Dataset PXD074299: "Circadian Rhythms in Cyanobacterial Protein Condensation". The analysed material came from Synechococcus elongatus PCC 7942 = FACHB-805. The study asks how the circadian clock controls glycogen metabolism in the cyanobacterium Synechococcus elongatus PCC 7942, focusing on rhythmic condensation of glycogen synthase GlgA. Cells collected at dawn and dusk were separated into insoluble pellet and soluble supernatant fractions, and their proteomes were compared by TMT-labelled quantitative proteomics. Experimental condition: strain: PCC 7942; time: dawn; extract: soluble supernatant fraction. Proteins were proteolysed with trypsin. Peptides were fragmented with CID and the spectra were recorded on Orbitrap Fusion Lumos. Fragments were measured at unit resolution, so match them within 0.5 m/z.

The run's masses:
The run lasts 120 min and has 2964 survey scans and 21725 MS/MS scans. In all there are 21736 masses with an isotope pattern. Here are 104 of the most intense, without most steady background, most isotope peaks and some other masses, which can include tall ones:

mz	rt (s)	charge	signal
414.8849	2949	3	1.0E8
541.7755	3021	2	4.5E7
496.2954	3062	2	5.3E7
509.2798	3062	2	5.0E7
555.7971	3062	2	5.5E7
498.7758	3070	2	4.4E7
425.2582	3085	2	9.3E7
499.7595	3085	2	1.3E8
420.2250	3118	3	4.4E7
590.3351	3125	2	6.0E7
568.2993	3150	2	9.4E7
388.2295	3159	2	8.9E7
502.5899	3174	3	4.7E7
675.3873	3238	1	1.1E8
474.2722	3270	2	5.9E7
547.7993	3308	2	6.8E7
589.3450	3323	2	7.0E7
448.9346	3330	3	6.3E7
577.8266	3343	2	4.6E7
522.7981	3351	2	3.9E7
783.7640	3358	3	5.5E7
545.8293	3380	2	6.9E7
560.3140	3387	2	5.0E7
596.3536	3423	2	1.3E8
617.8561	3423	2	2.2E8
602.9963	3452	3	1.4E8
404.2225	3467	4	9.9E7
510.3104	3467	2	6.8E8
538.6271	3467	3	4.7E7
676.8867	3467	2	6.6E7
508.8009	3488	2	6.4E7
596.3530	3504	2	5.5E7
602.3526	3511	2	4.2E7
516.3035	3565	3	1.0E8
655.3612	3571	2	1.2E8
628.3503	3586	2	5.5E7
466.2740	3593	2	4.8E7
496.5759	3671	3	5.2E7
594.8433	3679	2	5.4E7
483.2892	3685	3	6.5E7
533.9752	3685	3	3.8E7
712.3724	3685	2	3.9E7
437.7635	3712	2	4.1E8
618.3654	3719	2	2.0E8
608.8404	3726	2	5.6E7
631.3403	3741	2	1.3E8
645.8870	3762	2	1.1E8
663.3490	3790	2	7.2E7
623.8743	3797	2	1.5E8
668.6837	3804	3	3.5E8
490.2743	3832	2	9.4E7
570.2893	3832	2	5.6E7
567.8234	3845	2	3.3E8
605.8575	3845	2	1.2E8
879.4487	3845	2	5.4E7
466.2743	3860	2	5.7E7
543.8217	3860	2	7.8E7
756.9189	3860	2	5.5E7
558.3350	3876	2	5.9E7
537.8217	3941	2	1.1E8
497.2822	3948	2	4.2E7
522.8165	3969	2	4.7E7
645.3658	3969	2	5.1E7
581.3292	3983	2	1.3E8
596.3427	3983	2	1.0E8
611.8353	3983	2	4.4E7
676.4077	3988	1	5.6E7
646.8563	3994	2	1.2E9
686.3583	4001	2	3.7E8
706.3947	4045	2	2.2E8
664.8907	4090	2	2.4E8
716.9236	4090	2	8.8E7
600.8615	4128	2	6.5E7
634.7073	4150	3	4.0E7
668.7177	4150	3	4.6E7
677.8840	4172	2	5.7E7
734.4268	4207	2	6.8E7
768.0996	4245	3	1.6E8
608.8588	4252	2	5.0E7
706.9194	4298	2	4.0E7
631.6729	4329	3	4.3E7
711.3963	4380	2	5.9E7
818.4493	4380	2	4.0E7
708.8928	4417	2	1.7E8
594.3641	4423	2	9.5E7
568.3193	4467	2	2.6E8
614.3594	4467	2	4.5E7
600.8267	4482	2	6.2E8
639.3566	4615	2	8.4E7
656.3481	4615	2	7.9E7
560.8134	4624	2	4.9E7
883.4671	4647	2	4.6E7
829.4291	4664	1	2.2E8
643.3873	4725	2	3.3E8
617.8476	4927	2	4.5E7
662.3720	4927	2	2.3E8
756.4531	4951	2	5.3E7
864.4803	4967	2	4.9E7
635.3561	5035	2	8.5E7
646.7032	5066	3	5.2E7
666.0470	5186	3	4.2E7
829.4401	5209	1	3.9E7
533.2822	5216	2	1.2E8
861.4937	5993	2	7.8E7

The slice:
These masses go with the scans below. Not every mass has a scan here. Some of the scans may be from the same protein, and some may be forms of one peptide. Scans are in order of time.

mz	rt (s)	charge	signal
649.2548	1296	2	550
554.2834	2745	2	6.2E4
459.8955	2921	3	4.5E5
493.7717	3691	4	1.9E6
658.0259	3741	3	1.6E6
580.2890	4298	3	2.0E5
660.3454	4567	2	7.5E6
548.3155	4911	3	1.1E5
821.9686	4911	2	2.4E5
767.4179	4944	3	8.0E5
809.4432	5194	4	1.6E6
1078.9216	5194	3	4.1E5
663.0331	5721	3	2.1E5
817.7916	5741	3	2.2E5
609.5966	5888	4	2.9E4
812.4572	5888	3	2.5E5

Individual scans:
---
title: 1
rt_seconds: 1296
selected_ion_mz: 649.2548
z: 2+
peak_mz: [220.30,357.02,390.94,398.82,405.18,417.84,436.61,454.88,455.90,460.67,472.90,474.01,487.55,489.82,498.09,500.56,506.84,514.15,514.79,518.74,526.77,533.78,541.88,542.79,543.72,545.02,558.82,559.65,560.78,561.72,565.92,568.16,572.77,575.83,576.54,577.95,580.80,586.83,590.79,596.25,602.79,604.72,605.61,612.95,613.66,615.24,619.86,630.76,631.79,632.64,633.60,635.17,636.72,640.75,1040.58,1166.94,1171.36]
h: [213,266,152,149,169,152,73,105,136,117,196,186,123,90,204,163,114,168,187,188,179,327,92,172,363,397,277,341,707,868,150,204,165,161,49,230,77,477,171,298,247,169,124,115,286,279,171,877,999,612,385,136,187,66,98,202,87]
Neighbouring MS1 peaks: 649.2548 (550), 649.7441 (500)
Ion assignments: no ion series assigned
Proposed sequence: not identified

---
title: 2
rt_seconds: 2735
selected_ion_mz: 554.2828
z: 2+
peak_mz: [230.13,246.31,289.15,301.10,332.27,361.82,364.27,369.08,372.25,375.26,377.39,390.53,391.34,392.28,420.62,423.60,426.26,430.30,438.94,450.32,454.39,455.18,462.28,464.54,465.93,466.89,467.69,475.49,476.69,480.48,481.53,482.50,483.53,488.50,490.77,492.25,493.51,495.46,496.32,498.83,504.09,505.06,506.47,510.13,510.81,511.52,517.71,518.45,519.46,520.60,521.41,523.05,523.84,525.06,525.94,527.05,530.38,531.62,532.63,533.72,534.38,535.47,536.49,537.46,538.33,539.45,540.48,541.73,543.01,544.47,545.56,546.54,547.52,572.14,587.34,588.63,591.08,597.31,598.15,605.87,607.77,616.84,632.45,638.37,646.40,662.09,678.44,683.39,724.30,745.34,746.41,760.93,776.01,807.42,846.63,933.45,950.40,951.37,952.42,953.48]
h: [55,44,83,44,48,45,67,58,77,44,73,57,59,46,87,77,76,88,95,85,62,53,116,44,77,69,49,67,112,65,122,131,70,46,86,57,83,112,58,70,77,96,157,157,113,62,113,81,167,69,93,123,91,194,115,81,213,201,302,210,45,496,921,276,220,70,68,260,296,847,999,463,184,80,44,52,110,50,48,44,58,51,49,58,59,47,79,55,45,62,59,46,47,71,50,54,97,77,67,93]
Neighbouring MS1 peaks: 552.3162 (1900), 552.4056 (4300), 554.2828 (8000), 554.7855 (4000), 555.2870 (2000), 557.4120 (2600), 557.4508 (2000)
Ion assignments: y6 (678.44), y7 +E (807.42), b1 +[TMT6plex]-A (301.10), b2 +E (430.30), b3 +N (544.47), b5 +SN (745.34), b7 +TS (933.45), precursor-H2O²⁺ (545.56)
Proposed sequence: [TMT6plex]-AENSNTSR
Est. probability: 0.95
Not ruled out: none in contention

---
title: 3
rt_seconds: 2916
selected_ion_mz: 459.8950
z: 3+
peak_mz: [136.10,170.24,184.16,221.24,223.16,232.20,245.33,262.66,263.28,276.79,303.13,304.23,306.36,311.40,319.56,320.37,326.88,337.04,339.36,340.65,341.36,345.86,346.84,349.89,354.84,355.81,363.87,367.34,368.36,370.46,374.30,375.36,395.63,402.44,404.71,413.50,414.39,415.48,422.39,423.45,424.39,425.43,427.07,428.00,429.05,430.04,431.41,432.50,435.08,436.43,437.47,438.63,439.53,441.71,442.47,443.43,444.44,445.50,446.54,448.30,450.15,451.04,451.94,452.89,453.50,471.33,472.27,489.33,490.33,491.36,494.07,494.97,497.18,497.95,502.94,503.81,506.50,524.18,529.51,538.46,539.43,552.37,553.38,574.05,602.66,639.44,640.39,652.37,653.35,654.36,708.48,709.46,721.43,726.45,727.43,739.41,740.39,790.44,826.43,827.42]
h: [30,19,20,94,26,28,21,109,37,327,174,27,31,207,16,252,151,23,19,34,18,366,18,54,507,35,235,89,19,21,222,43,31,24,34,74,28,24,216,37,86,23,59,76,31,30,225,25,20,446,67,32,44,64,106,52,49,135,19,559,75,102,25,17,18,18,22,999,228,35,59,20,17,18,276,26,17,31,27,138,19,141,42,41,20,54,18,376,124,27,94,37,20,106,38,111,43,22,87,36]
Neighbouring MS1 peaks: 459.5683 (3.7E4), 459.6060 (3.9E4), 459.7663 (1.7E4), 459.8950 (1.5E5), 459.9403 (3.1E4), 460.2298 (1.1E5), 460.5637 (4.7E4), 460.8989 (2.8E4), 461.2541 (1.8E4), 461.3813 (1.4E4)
Ion assignments: y2 +GR (232.20), y3 +A (303.13), y4 +A (374.30), y5 +N[Deamidated] (489.33), y5²⁺ (245.33), y6 +Y (652.37), y6²⁺ (326.88), y7 +S (739.41), y8 +S (826.43), b1 +[TMT6plex]-H (367.34), b2 +G (424.39), b3 +Q (552.37), b3²⁺ (276.79), b4 +S (639.44), b4²⁺ (320.37), b5 +S (726.45), b5²⁺ (363.87), b6²⁺ +Y (445.50), b7²⁺ +N[Deamidated] (502.94), b8²⁺ +A (538.46), b5-H2O²⁺ (354.84), b6-H2O²⁺ (436.43), immonium Y (136.10), b1 13C (368.36), y4 13C (375.36), b2 13C (425.43), y5 13C (490.33), b3 13C (553.38), b4 13C (640.39), y6 13C (653.35), b5 13C (727.43), y7 13C (740.39), y8 13C (827.42)
Proposed sequence: [TMT6plex]-HGQSSYN[Deamidated]AAGR
Est. probability: 0.99
Not ruled out: none in contention

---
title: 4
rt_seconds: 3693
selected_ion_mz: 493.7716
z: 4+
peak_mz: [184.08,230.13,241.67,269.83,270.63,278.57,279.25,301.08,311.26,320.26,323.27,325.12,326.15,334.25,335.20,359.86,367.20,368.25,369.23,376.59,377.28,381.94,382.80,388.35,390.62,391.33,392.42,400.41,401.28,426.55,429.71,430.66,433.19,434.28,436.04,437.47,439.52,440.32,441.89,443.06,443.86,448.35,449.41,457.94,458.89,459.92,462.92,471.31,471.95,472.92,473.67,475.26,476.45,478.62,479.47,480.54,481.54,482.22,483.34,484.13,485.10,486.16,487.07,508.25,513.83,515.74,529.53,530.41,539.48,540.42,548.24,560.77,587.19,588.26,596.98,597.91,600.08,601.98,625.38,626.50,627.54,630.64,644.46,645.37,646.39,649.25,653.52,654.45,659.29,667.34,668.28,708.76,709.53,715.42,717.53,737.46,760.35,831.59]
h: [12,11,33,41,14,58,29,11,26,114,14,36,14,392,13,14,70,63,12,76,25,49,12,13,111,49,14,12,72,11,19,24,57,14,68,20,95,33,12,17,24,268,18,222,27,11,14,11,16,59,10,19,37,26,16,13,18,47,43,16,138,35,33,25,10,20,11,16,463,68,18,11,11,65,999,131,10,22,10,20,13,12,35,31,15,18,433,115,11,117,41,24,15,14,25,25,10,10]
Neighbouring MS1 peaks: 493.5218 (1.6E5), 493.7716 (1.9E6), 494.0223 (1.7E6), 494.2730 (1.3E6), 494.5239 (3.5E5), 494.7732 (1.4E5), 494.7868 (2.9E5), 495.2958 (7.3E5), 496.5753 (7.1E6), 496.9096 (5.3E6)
Ion assignments: y2 +GK[TMT6plex] (433.19), y6²⁺ (457.94), y7²⁺ +Y (539.48), y8²⁺ +D (596.98), y9²⁺ +L (653.52), y10²⁺ +Q (717.53), b1 +[TMT6plex]-H (367.20), b2 +N[Deamidated] (482.22), b4 +GQ (667.34), b4²⁺ (334.25), b5²⁺ +L (390.62), b6²⁺ +D (448.35), b6-H2O²⁺ (439.52), y2 13C (434.28), b4 13C (668.28)
Proposed sequence: [TMT6plex]-HN[Deamidated]GQLDYLRPDGK[TMT6plex]
Est. probability: 0.90
Not ruled out: none in contention

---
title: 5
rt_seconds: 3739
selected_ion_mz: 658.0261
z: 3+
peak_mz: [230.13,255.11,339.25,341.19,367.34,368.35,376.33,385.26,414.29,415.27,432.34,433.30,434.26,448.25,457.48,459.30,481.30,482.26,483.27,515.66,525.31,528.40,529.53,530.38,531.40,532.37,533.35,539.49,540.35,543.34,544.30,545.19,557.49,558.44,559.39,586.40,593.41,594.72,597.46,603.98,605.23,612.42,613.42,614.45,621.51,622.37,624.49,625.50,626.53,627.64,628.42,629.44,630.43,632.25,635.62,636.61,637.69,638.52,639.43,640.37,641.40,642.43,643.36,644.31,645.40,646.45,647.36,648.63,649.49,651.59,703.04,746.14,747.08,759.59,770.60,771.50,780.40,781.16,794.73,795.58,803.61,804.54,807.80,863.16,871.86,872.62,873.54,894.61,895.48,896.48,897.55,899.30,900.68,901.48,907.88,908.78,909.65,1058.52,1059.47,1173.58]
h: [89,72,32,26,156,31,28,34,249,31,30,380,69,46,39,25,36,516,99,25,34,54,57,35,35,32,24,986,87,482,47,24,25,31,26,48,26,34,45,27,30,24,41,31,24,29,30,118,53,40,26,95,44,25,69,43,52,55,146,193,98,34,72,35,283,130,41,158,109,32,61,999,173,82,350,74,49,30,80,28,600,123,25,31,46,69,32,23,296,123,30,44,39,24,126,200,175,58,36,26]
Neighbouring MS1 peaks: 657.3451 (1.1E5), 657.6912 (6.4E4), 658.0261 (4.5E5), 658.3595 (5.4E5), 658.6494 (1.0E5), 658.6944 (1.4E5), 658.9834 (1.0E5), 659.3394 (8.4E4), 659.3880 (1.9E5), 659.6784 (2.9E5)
Same neutral mass as scan 4, at another charge. Recurring here: scan 4's b1, b2, b6²⁺, y2 and y7²⁺.
Ion assignments: y1 +K[TMT6plex] (376.33), y2 +G (433.30), y4 +PD (645.40), y7²⁺ +YLR (539.49), y11²⁺ (746.14), y12²⁺ +N[Deamidated] (803.61), b1 +[TMT6plex]-H (367.34), b2 +N[Deamidated] (482.26), b5 +GQL (780.40), b6 +D (895.48), b6²⁺ (448.25), b7 +Y (1058.52), b11²⁺ (770.60), a1 (339.25), a4 (639.43), b1 13C (368.35), y2 13C (434.26), b2 13C (483.27), y4 13C (646.45), b6 13C (896.48), b7 13C (1059.47)
Proposed sequence: [TMT6plex]-HN[Deamidated]GQLDYLRPDGK[TMT6plex]
Est. probability: 0.50
Not ruled out: [TMT6plex]-HNGQ[Deamidated]LDYLRPDGK[TMT6plex] (prob. 0.20); something else (prob. 0.30)
Too few site-determining ions to place the modification firmly.

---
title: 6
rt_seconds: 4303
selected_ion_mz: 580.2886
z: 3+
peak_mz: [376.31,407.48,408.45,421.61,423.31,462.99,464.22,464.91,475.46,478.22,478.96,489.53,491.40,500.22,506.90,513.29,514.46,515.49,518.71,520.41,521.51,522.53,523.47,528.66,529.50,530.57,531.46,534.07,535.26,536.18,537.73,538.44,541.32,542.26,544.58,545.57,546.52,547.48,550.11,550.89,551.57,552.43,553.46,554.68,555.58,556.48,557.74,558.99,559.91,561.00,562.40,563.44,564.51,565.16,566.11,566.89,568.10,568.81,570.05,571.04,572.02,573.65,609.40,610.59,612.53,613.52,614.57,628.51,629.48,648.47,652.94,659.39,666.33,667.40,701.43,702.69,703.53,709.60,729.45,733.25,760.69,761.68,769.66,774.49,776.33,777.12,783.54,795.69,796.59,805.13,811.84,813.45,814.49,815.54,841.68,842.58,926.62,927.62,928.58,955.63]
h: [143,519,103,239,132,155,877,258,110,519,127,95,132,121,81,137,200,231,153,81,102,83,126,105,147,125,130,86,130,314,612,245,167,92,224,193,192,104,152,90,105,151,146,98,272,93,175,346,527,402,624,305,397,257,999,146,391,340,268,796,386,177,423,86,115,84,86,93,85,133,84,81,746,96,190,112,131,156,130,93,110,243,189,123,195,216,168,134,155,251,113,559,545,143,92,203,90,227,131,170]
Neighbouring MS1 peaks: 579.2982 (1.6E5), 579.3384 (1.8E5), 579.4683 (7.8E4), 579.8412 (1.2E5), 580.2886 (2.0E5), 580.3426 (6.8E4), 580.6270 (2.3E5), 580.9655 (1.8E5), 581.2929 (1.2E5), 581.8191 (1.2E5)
Ion assignments: no ion series assigned
Proposed sequence: unknown

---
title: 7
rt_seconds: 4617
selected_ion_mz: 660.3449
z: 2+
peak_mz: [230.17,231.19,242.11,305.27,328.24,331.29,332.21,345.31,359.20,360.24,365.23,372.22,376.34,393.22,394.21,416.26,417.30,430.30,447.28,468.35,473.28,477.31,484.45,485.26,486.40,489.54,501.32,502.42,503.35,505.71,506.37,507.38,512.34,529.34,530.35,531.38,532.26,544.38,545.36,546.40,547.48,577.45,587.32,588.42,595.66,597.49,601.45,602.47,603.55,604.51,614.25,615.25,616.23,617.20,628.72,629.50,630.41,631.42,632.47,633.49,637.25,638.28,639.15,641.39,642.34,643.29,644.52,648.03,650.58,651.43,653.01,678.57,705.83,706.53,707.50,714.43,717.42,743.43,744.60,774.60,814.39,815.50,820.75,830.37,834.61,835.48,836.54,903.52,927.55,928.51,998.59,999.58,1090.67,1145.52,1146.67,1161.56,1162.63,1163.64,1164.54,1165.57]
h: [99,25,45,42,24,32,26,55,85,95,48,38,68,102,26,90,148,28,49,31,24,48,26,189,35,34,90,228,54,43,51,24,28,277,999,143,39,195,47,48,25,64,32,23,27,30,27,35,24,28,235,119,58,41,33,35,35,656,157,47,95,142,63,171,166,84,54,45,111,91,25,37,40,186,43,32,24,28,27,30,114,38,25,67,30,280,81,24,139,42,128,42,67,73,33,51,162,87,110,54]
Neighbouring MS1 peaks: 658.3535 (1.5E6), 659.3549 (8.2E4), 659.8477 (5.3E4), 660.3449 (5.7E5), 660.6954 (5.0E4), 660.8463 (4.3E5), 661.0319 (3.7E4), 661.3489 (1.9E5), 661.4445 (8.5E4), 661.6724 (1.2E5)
Ion assignments: y3 +YFR (485.26), y4 +E (614.25), y5 +E (743.43), y6 +A (814.39), y7 +L (927.55), b1 +[TMT6plex]-Y (393.22), b2 +L (506.37), b3 +A (577.45), b4 +E (706.53), b5 +E (835.48), b6 +Y (998.59), b7 +F (1145.52), y2-NH3 (305.27), a1 (365.23), b1 13C (394.21), y3 13C (486.40), y4 13C (615.25), b4 13C (707.50), y6 13C (815.50), b5 13C (836.54), y7 13C (928.51), b6 13C (999.58), b7 13C (1146.67)
Proposed sequence: [TMT6plex]-YLAEEYFR
Est. probability: 0.99
Not ruled out: none in contention

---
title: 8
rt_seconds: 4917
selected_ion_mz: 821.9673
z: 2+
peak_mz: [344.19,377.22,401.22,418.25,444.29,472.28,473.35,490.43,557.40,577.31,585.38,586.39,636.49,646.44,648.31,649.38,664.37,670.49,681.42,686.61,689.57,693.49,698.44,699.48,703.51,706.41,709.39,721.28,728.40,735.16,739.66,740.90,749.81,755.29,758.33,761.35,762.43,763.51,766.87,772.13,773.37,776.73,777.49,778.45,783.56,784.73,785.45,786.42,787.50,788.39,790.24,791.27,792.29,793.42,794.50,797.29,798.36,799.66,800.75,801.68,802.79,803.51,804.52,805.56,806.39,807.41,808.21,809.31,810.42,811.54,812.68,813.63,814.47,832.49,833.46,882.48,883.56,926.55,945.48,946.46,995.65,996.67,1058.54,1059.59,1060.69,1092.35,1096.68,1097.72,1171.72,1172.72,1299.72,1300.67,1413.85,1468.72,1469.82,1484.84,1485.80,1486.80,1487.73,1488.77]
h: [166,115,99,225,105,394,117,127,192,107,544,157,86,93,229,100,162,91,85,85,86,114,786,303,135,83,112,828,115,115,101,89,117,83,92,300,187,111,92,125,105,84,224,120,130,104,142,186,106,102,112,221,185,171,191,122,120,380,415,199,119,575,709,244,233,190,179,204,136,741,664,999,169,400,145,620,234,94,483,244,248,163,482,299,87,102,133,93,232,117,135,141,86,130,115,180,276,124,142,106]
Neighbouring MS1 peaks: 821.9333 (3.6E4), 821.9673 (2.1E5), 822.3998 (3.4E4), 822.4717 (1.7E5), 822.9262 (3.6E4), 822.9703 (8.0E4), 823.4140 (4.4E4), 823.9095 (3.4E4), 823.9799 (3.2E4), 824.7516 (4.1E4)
Ion assignments: y3 +NER (418.25), y5 +TE (648.31), y6 +L (761.35), y7 +A (832.49), y8 +L (945.48), y9 +L (1058.54), y10 +L (1171.72), y11 +Q (1299.72), b1 +[TMT6plex]-N (344.19), b2 +Q (472.28), b3 +L (585.38), b4 +L (698.44), b5 +L (811.54), b6 +A (882.48), b7 +L (995.65), b8 +T (1096.68), y3-NH3 (401.22), b4-NH3 (681.42), b5-NH3 (794.50), a2 (444.29), a3 (557.40), a4 (670.49), a5 (783.56), b2 13C (473.35), b3 13C (586.39), y5 13C (649.38), b4 13C (699.48), y6 13C (762.43), y7 13C (833.46), b6 13C (883.56), y8 13C (946.46), b7 13C (996.67), y9 13C (1059.59), b8 13C (1097.72), y10 13C (1172.72)
Proposed sequence: [TMT6plex]-NQLLLALTENER
Est. probability: 0.99
Not ruled out: none in contention

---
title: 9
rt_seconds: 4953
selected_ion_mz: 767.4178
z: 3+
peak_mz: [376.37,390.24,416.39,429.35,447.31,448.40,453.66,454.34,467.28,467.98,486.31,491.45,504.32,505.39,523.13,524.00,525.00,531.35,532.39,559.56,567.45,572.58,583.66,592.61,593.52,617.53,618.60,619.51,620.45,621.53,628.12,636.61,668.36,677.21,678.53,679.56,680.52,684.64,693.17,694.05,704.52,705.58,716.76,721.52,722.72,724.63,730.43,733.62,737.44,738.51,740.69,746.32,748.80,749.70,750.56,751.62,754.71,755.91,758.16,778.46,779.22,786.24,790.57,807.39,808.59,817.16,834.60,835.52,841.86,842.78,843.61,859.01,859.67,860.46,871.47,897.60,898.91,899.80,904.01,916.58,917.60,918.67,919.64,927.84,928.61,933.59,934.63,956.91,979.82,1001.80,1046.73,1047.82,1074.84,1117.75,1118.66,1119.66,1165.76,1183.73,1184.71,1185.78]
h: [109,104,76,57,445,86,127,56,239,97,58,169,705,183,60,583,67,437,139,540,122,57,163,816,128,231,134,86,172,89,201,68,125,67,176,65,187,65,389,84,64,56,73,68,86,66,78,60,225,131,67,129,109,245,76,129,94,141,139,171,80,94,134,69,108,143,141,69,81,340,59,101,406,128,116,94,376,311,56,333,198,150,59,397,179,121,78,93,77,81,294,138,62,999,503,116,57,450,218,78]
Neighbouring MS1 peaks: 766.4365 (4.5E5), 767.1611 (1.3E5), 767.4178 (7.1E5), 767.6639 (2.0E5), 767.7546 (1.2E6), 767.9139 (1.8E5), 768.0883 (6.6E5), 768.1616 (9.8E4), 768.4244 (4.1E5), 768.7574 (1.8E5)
Ion assignments: y3 +SQR (390.24), y4 +G (447.31), y5 +G (504.32), y6 +I (617.53), y7 +I (730.43), y8 +E (859.67), y9 +G (916.58), y12 +PGI (1183.73), y12²⁺ (592.61), y13²⁺ +A (628.12), b4 (572.58), b6 +M[Oxidation]D (834.60), b7 +V (933.59), b8 +L (1046.73), b9 +A (1117.75), b11²⁺ +PG (636.61), b12²⁺ +I (693.17), b13²⁺ +G (721.52), b14²⁺ +E (786.24), b15²⁺ +I (842.78), b16²⁺ +I (898.91), b17²⁺ +G (927.84), y4-H2O (429.35), y5-H2O (486.31), y12-H2O (1165.76), y4 13C (448.40), y5 13C (505.39), b6 13C (835.52), y9 13C (917.60), b7 13C (934.63), b8 13C (1047.82), b9 13C (1118.66), y12 13C (1184.71)
Proposed sequence: [TMT6plex]-TVAAM[Oxidation]DVLAPGIGEIIGGSQR
Est. probability: 0.99
Not ruled out: none in contention

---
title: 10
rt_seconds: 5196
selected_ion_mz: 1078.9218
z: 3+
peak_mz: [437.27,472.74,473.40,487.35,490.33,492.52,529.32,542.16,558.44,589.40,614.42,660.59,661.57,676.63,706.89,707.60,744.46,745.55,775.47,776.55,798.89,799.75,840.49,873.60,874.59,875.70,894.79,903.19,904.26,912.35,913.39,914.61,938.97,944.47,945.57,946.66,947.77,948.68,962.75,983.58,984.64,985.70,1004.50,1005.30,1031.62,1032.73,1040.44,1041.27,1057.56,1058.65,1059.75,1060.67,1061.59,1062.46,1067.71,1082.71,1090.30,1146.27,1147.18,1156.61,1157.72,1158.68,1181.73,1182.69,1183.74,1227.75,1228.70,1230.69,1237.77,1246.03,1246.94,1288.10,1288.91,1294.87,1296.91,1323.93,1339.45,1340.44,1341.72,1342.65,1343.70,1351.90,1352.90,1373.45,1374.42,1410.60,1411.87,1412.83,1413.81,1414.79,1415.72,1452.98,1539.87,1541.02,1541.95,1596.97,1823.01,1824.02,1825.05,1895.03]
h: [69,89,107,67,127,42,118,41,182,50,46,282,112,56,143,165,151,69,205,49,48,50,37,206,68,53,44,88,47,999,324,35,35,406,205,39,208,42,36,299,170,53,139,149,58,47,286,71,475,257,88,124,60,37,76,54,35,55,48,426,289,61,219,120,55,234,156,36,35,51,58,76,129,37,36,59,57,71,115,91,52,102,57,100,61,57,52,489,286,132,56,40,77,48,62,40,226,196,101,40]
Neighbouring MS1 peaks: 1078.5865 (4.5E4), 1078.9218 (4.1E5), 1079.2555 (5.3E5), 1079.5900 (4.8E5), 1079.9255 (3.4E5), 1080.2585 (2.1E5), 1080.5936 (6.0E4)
Ion assignments: y2 +NK[TMT6plex] (490.33), y3 +V (589.40), y4 +A (660.59), y5 +D (775.47), y7 +AH (983.58), y8 +V (1082.71), y9 +V (1181.73), y10 +L (1294.87), y11 +G (1351.90), y12 +T (1452.98), y13 +S (1539.87), y14 +G (1596.97), y14²⁺ (798.89), y16 +PE (1823.01), y17²⁺ +A (947.77), y18²⁺ +N (1004.50), y19²⁺ +A (1040.44), y21²⁺ +IV (1146.27), y24²⁺ +WEA (1339.45), b3 +[TMT6plex]-SVA (487.35), b4 +A (558.44), b5 +W (744.46), b6 +E (873.60), b7 +A (944.47), b7²⁺ (472.74), b8 +I (1057.56), b8²⁺ (529.32), b9 +V (1156.61), b10 +A (1227.75), b11 +N (1341.72), b12 +A (1412.83), b12²⁺ (706.89), b23²⁺ (1230.69), b26²⁺ +DAV (1373.45), y16-H2O²⁺ (903.19), y16²⁺ or y6 (912.35), y4 13C (661.57), b5 13C (745.55), y5 13C (776.55), b6 13C (874.59), b7 13C (945.57), y7 13C (984.64), b8 13C (1058.65), b9 13C (1157.72), y9 13C (1182.69), b10 13C (1228.70), b11 13C (1342.65), y11 13C (1352.90), b12 13C (1413.81), y13 13C (1541.02), y16 13C (1824.02)
Proposed sequence: [TMT6plex]-SVAAWEAIVANAPEGSTGLVVAHDAVNK[TMT6plex]
Est. probability: 0.99
Not ruled out: none in contention

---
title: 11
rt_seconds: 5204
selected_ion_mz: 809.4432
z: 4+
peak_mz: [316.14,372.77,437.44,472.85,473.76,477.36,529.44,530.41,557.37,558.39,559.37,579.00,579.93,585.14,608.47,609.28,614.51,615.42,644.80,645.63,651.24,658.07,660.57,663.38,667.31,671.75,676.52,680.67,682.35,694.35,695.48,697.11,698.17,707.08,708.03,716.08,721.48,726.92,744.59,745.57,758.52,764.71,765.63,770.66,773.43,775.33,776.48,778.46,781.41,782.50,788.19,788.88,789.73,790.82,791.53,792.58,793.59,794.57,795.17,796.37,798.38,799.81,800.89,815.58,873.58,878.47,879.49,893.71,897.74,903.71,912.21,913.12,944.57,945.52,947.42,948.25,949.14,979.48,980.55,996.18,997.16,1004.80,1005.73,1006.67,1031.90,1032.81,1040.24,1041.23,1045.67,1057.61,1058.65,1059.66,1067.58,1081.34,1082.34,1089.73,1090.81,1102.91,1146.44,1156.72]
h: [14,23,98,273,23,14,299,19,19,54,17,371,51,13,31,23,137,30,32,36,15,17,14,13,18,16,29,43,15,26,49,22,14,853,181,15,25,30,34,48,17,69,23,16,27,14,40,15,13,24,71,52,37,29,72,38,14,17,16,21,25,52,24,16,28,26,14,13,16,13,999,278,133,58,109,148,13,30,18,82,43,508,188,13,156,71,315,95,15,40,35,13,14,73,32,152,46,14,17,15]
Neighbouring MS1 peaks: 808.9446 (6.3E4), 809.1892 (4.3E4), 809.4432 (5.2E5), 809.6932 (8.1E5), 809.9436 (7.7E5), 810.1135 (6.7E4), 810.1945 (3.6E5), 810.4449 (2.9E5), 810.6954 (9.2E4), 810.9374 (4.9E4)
Same neutral mass as scan 10, at another charge and at about the same time. Recurring here: that scan's b7, b7²⁺, b8, b8²⁺, b12²⁺, y17²⁺, y18²⁺ and y19²⁺.
Ion assignments: y16²⁺ (912.21), y17²⁺ +A (947.42), y18²⁺ +N (1004.80), y19²⁺ +A (1040.24), y20²⁺ +V (1089.73), b4 (558.39), b5 +W (744.59), b6 +E (873.58), b6²⁺ (437.44), b7 +A (944.57), b7²⁺ (472.85), b8 +I (1057.61), b8²⁺ (529.44), b9²⁺ +V (579.00), b10²⁺ +A (614.51), b12²⁺ +NA (707.08), b4 13C (559.37), b7 13C (945.52)
Proposed sequence: [TMT6plex]-SVAAWEAIVANAPEGSTGLVVAHDAVNK[TMT6plex]
Est. probability: 0.99
Not ruled out: none in contention

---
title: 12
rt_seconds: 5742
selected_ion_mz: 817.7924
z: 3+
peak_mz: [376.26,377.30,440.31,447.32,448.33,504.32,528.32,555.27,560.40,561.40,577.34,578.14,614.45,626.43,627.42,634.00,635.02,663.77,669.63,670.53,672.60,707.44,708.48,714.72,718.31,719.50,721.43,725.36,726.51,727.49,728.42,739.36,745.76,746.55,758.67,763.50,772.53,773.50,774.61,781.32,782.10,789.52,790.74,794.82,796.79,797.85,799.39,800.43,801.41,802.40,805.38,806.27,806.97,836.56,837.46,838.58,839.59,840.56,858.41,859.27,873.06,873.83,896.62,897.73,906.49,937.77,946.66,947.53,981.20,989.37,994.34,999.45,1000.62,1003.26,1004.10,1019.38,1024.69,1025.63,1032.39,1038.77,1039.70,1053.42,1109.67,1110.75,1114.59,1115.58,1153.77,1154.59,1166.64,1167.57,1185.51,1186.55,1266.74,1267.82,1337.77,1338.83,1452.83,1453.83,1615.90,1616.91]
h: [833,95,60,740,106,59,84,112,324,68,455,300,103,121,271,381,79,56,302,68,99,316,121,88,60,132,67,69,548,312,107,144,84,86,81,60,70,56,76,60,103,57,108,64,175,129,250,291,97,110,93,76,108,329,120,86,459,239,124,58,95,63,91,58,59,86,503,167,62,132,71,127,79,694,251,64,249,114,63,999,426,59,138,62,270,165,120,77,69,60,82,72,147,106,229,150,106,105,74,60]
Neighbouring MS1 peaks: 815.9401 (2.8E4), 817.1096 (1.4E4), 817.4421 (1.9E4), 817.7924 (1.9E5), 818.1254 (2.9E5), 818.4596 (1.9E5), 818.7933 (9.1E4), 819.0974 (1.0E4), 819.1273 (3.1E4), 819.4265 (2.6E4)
Ion assignments: y1 +K[TMT6plex] (376.26), y2 +A (447.32), y3 +L (560.40), y4 +M[Oxidation] (707.44), y5 +E (836.56), y6 +Y (999.45), y7 +D (1114.59), y8 +A (1185.51), y10²⁺ +EL (714.72), y12²⁺ +GQ (806.97), b3 +[TMT6plex]-GIQ (528.32), b4 +V (627.42), b5 +V (726.51), b6 +L (839.59), b7 +G (896.62), b8 +Q (1024.69), b9 +E (1153.77), b9²⁺ (577.34), b10 +L (1266.74), b10²⁺ (634.00), b11 +A (1337.77), b11²⁺ (669.63), b12 +D (1452.83), b13 +Y (1615.90), b14²⁺ +E (873.06), b15²⁺ +M[Oxidation] (946.66), b16²⁺ +L (1003.26), b17²⁺ +A (1038.77), y1 13C (377.30), y2 13C (448.33), y3 13C (561.40), b5 13C (727.49), y5 13C (837.46), b6 13C (840.56), b7 13C (897.73), y6 13C (1000.62), b8 13C (1025.63), y7 13C (1115.58), b9 13C (1154.59), y8 13C (1186.55), b10 13C (1267.82), b11 13C (1338.83), b12 13C (1453.83), b13 13C (1616.91)
Proposed sequence: [TMT6plex]-GIQVVLGQELADYEM[Oxidation]LAK[TMT6plex]
Est. probability: 0.99
Not ruled out: none in contention

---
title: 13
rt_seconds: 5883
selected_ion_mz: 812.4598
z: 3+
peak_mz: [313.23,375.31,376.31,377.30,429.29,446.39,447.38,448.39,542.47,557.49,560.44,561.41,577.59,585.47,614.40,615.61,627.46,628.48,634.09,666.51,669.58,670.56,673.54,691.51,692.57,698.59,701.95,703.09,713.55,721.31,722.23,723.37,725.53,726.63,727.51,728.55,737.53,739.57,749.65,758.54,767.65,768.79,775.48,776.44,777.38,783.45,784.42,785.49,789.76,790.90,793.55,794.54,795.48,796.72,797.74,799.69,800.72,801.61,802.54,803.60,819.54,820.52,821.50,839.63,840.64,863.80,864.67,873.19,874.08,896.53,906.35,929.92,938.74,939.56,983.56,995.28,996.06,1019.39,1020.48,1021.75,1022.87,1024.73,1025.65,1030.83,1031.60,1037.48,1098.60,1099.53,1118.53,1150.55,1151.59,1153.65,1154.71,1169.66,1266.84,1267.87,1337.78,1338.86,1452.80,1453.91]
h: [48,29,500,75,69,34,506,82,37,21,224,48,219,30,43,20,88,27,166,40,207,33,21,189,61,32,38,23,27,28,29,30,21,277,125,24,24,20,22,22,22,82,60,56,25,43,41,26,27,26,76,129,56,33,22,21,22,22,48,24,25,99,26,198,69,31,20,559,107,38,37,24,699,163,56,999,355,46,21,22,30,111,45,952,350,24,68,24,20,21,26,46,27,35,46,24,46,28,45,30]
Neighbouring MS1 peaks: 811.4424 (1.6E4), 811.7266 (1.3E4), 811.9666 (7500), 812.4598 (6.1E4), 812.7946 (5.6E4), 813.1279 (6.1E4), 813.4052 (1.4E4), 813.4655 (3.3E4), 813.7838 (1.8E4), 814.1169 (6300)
Compared with scan 12, this peptide measures about 16.00 Da lighter. The peaks in common include scan 12's b10²⁺, b11, b11²⁺, b12, b14²⁺, y1, y2 and y3. Shifted by that mass, divided by the ion's charge: that scan's b15²⁺ to 938.74, b16²⁺ to 995.28, b17²⁺ to 1030.83, y4 to 691.51, y5 to 820.52.
Ion assignments: y1 +K[TMT6plex] (376.31), y2 +A (447.38), y3 +L (560.44), y4 +M (691.51), y5 +E (820.52), y6 +Y (983.56), y7 +D (1098.60), y8 +A (1169.66), b4 (627.46), b5 +V (726.63), b6 +L (839.63), b8 +GQ (1024.73), b9 +E (1153.65), b9²⁺ (577.59), b10 +L (1266.84), b10²⁺ (634.09), b11 +A (1337.78), b11²⁺ (669.58), b12 +D (1452.80), b14²⁺ +YE (873.19), b15²⁺ +M (938.74), b16²⁺ +L (995.28), b17²⁺ +A (1030.83), y3-H2O (542.47), y5-H2O (802.54), y1 13C (377.30), y2 13C (448.39), y3 13C (561.41), b4 13C (628.48), y4 13C (692.57), b5 13C (727.51), y5 13C (821.50), b6 13C (840.64), b8 13C (1025.65), y7 13C (1099.53), b9 13C (1154.71), b10 13C (1267.87), b11 13C (1338.86), b12 13C (1453.91)
Proposed sequence: [TMT6plex]-GIQVVLGQELADYEMLAK[TMT6plex]
Est. probability: 0.99
Not ruled out: none in contention

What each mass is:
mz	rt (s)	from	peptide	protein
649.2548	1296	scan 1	no label	-
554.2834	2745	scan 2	[TMT6plex]-AENSNTSR	asnS
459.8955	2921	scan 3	[TMT6plex]-HGQSSYN[Deamidated]AAGR	Phosphoglycerate mutase (Q31R02)
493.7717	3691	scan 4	[TMT6plex]-HN[Deamidated]GQLDYLRPDGK[TMT6plex]	metK
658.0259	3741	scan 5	[TMT6plex]-HN[Deamidated]GQLDYLRPDGK[TMT6plex] (uncertain)	metK, if the peptide is right
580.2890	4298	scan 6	no label	-
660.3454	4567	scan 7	[TMT6plex]-YLAEEYFR	asnS
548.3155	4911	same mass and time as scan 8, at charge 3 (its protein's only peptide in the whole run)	[TMT6plex]-NQLLLALTENER	ABC1 atypical kinase-like domain-containing protein (Q31QC9) (rests on one peptide)
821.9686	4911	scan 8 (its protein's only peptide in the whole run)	[TMT6plex]-NQLLLALTENER	ABC1 atypical kinase-like domain-containing protein (Q31QC9) (rests on one peptide)
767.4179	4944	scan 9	[TMT6plex]-TVAAM[Oxidation]DVLAPGIGEIIGGSQR	asnS
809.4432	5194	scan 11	[TMT6plex]-SVAAWEAIVANAPEGSTGLVVAHDAVNK[TMT6plex]	Phosphoglycerate mutase (Q31R02)
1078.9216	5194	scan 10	[TMT6plex]-SVAAWEAIVANAPEGSTGLVVAHDAVNK[TMT6plex]	Phosphoglycerate mutase (Q31R02)
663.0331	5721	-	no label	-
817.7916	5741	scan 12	[TMT6plex]-GIQVVLGQELADYEM[Oxidation]LAK[TMT6plex]	asnS
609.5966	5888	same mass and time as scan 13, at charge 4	[TMT6plex]-GIQVVLGQELADYEMLAK[TMT6plex]	asnS
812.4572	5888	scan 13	[TMT6plex]-GIQVVLGQELADYEMLAK[TMT6plex]	asnS

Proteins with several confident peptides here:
- Scans 2, 7, 9, 12 and 13: 4 peptides of Asparagine--tRNA ligase (asnS, Q31Q07). These scans cover residues 47-64, 231-238, 340-347 and 372-392 of its 462 residues.
- Scans 3, 10 and 11: 2 peptides of Phosphoglycerate mutase (Synpcc7942_0485, Q31R02). These scans cover residues 10-20 and 357-384 of its 445 residues.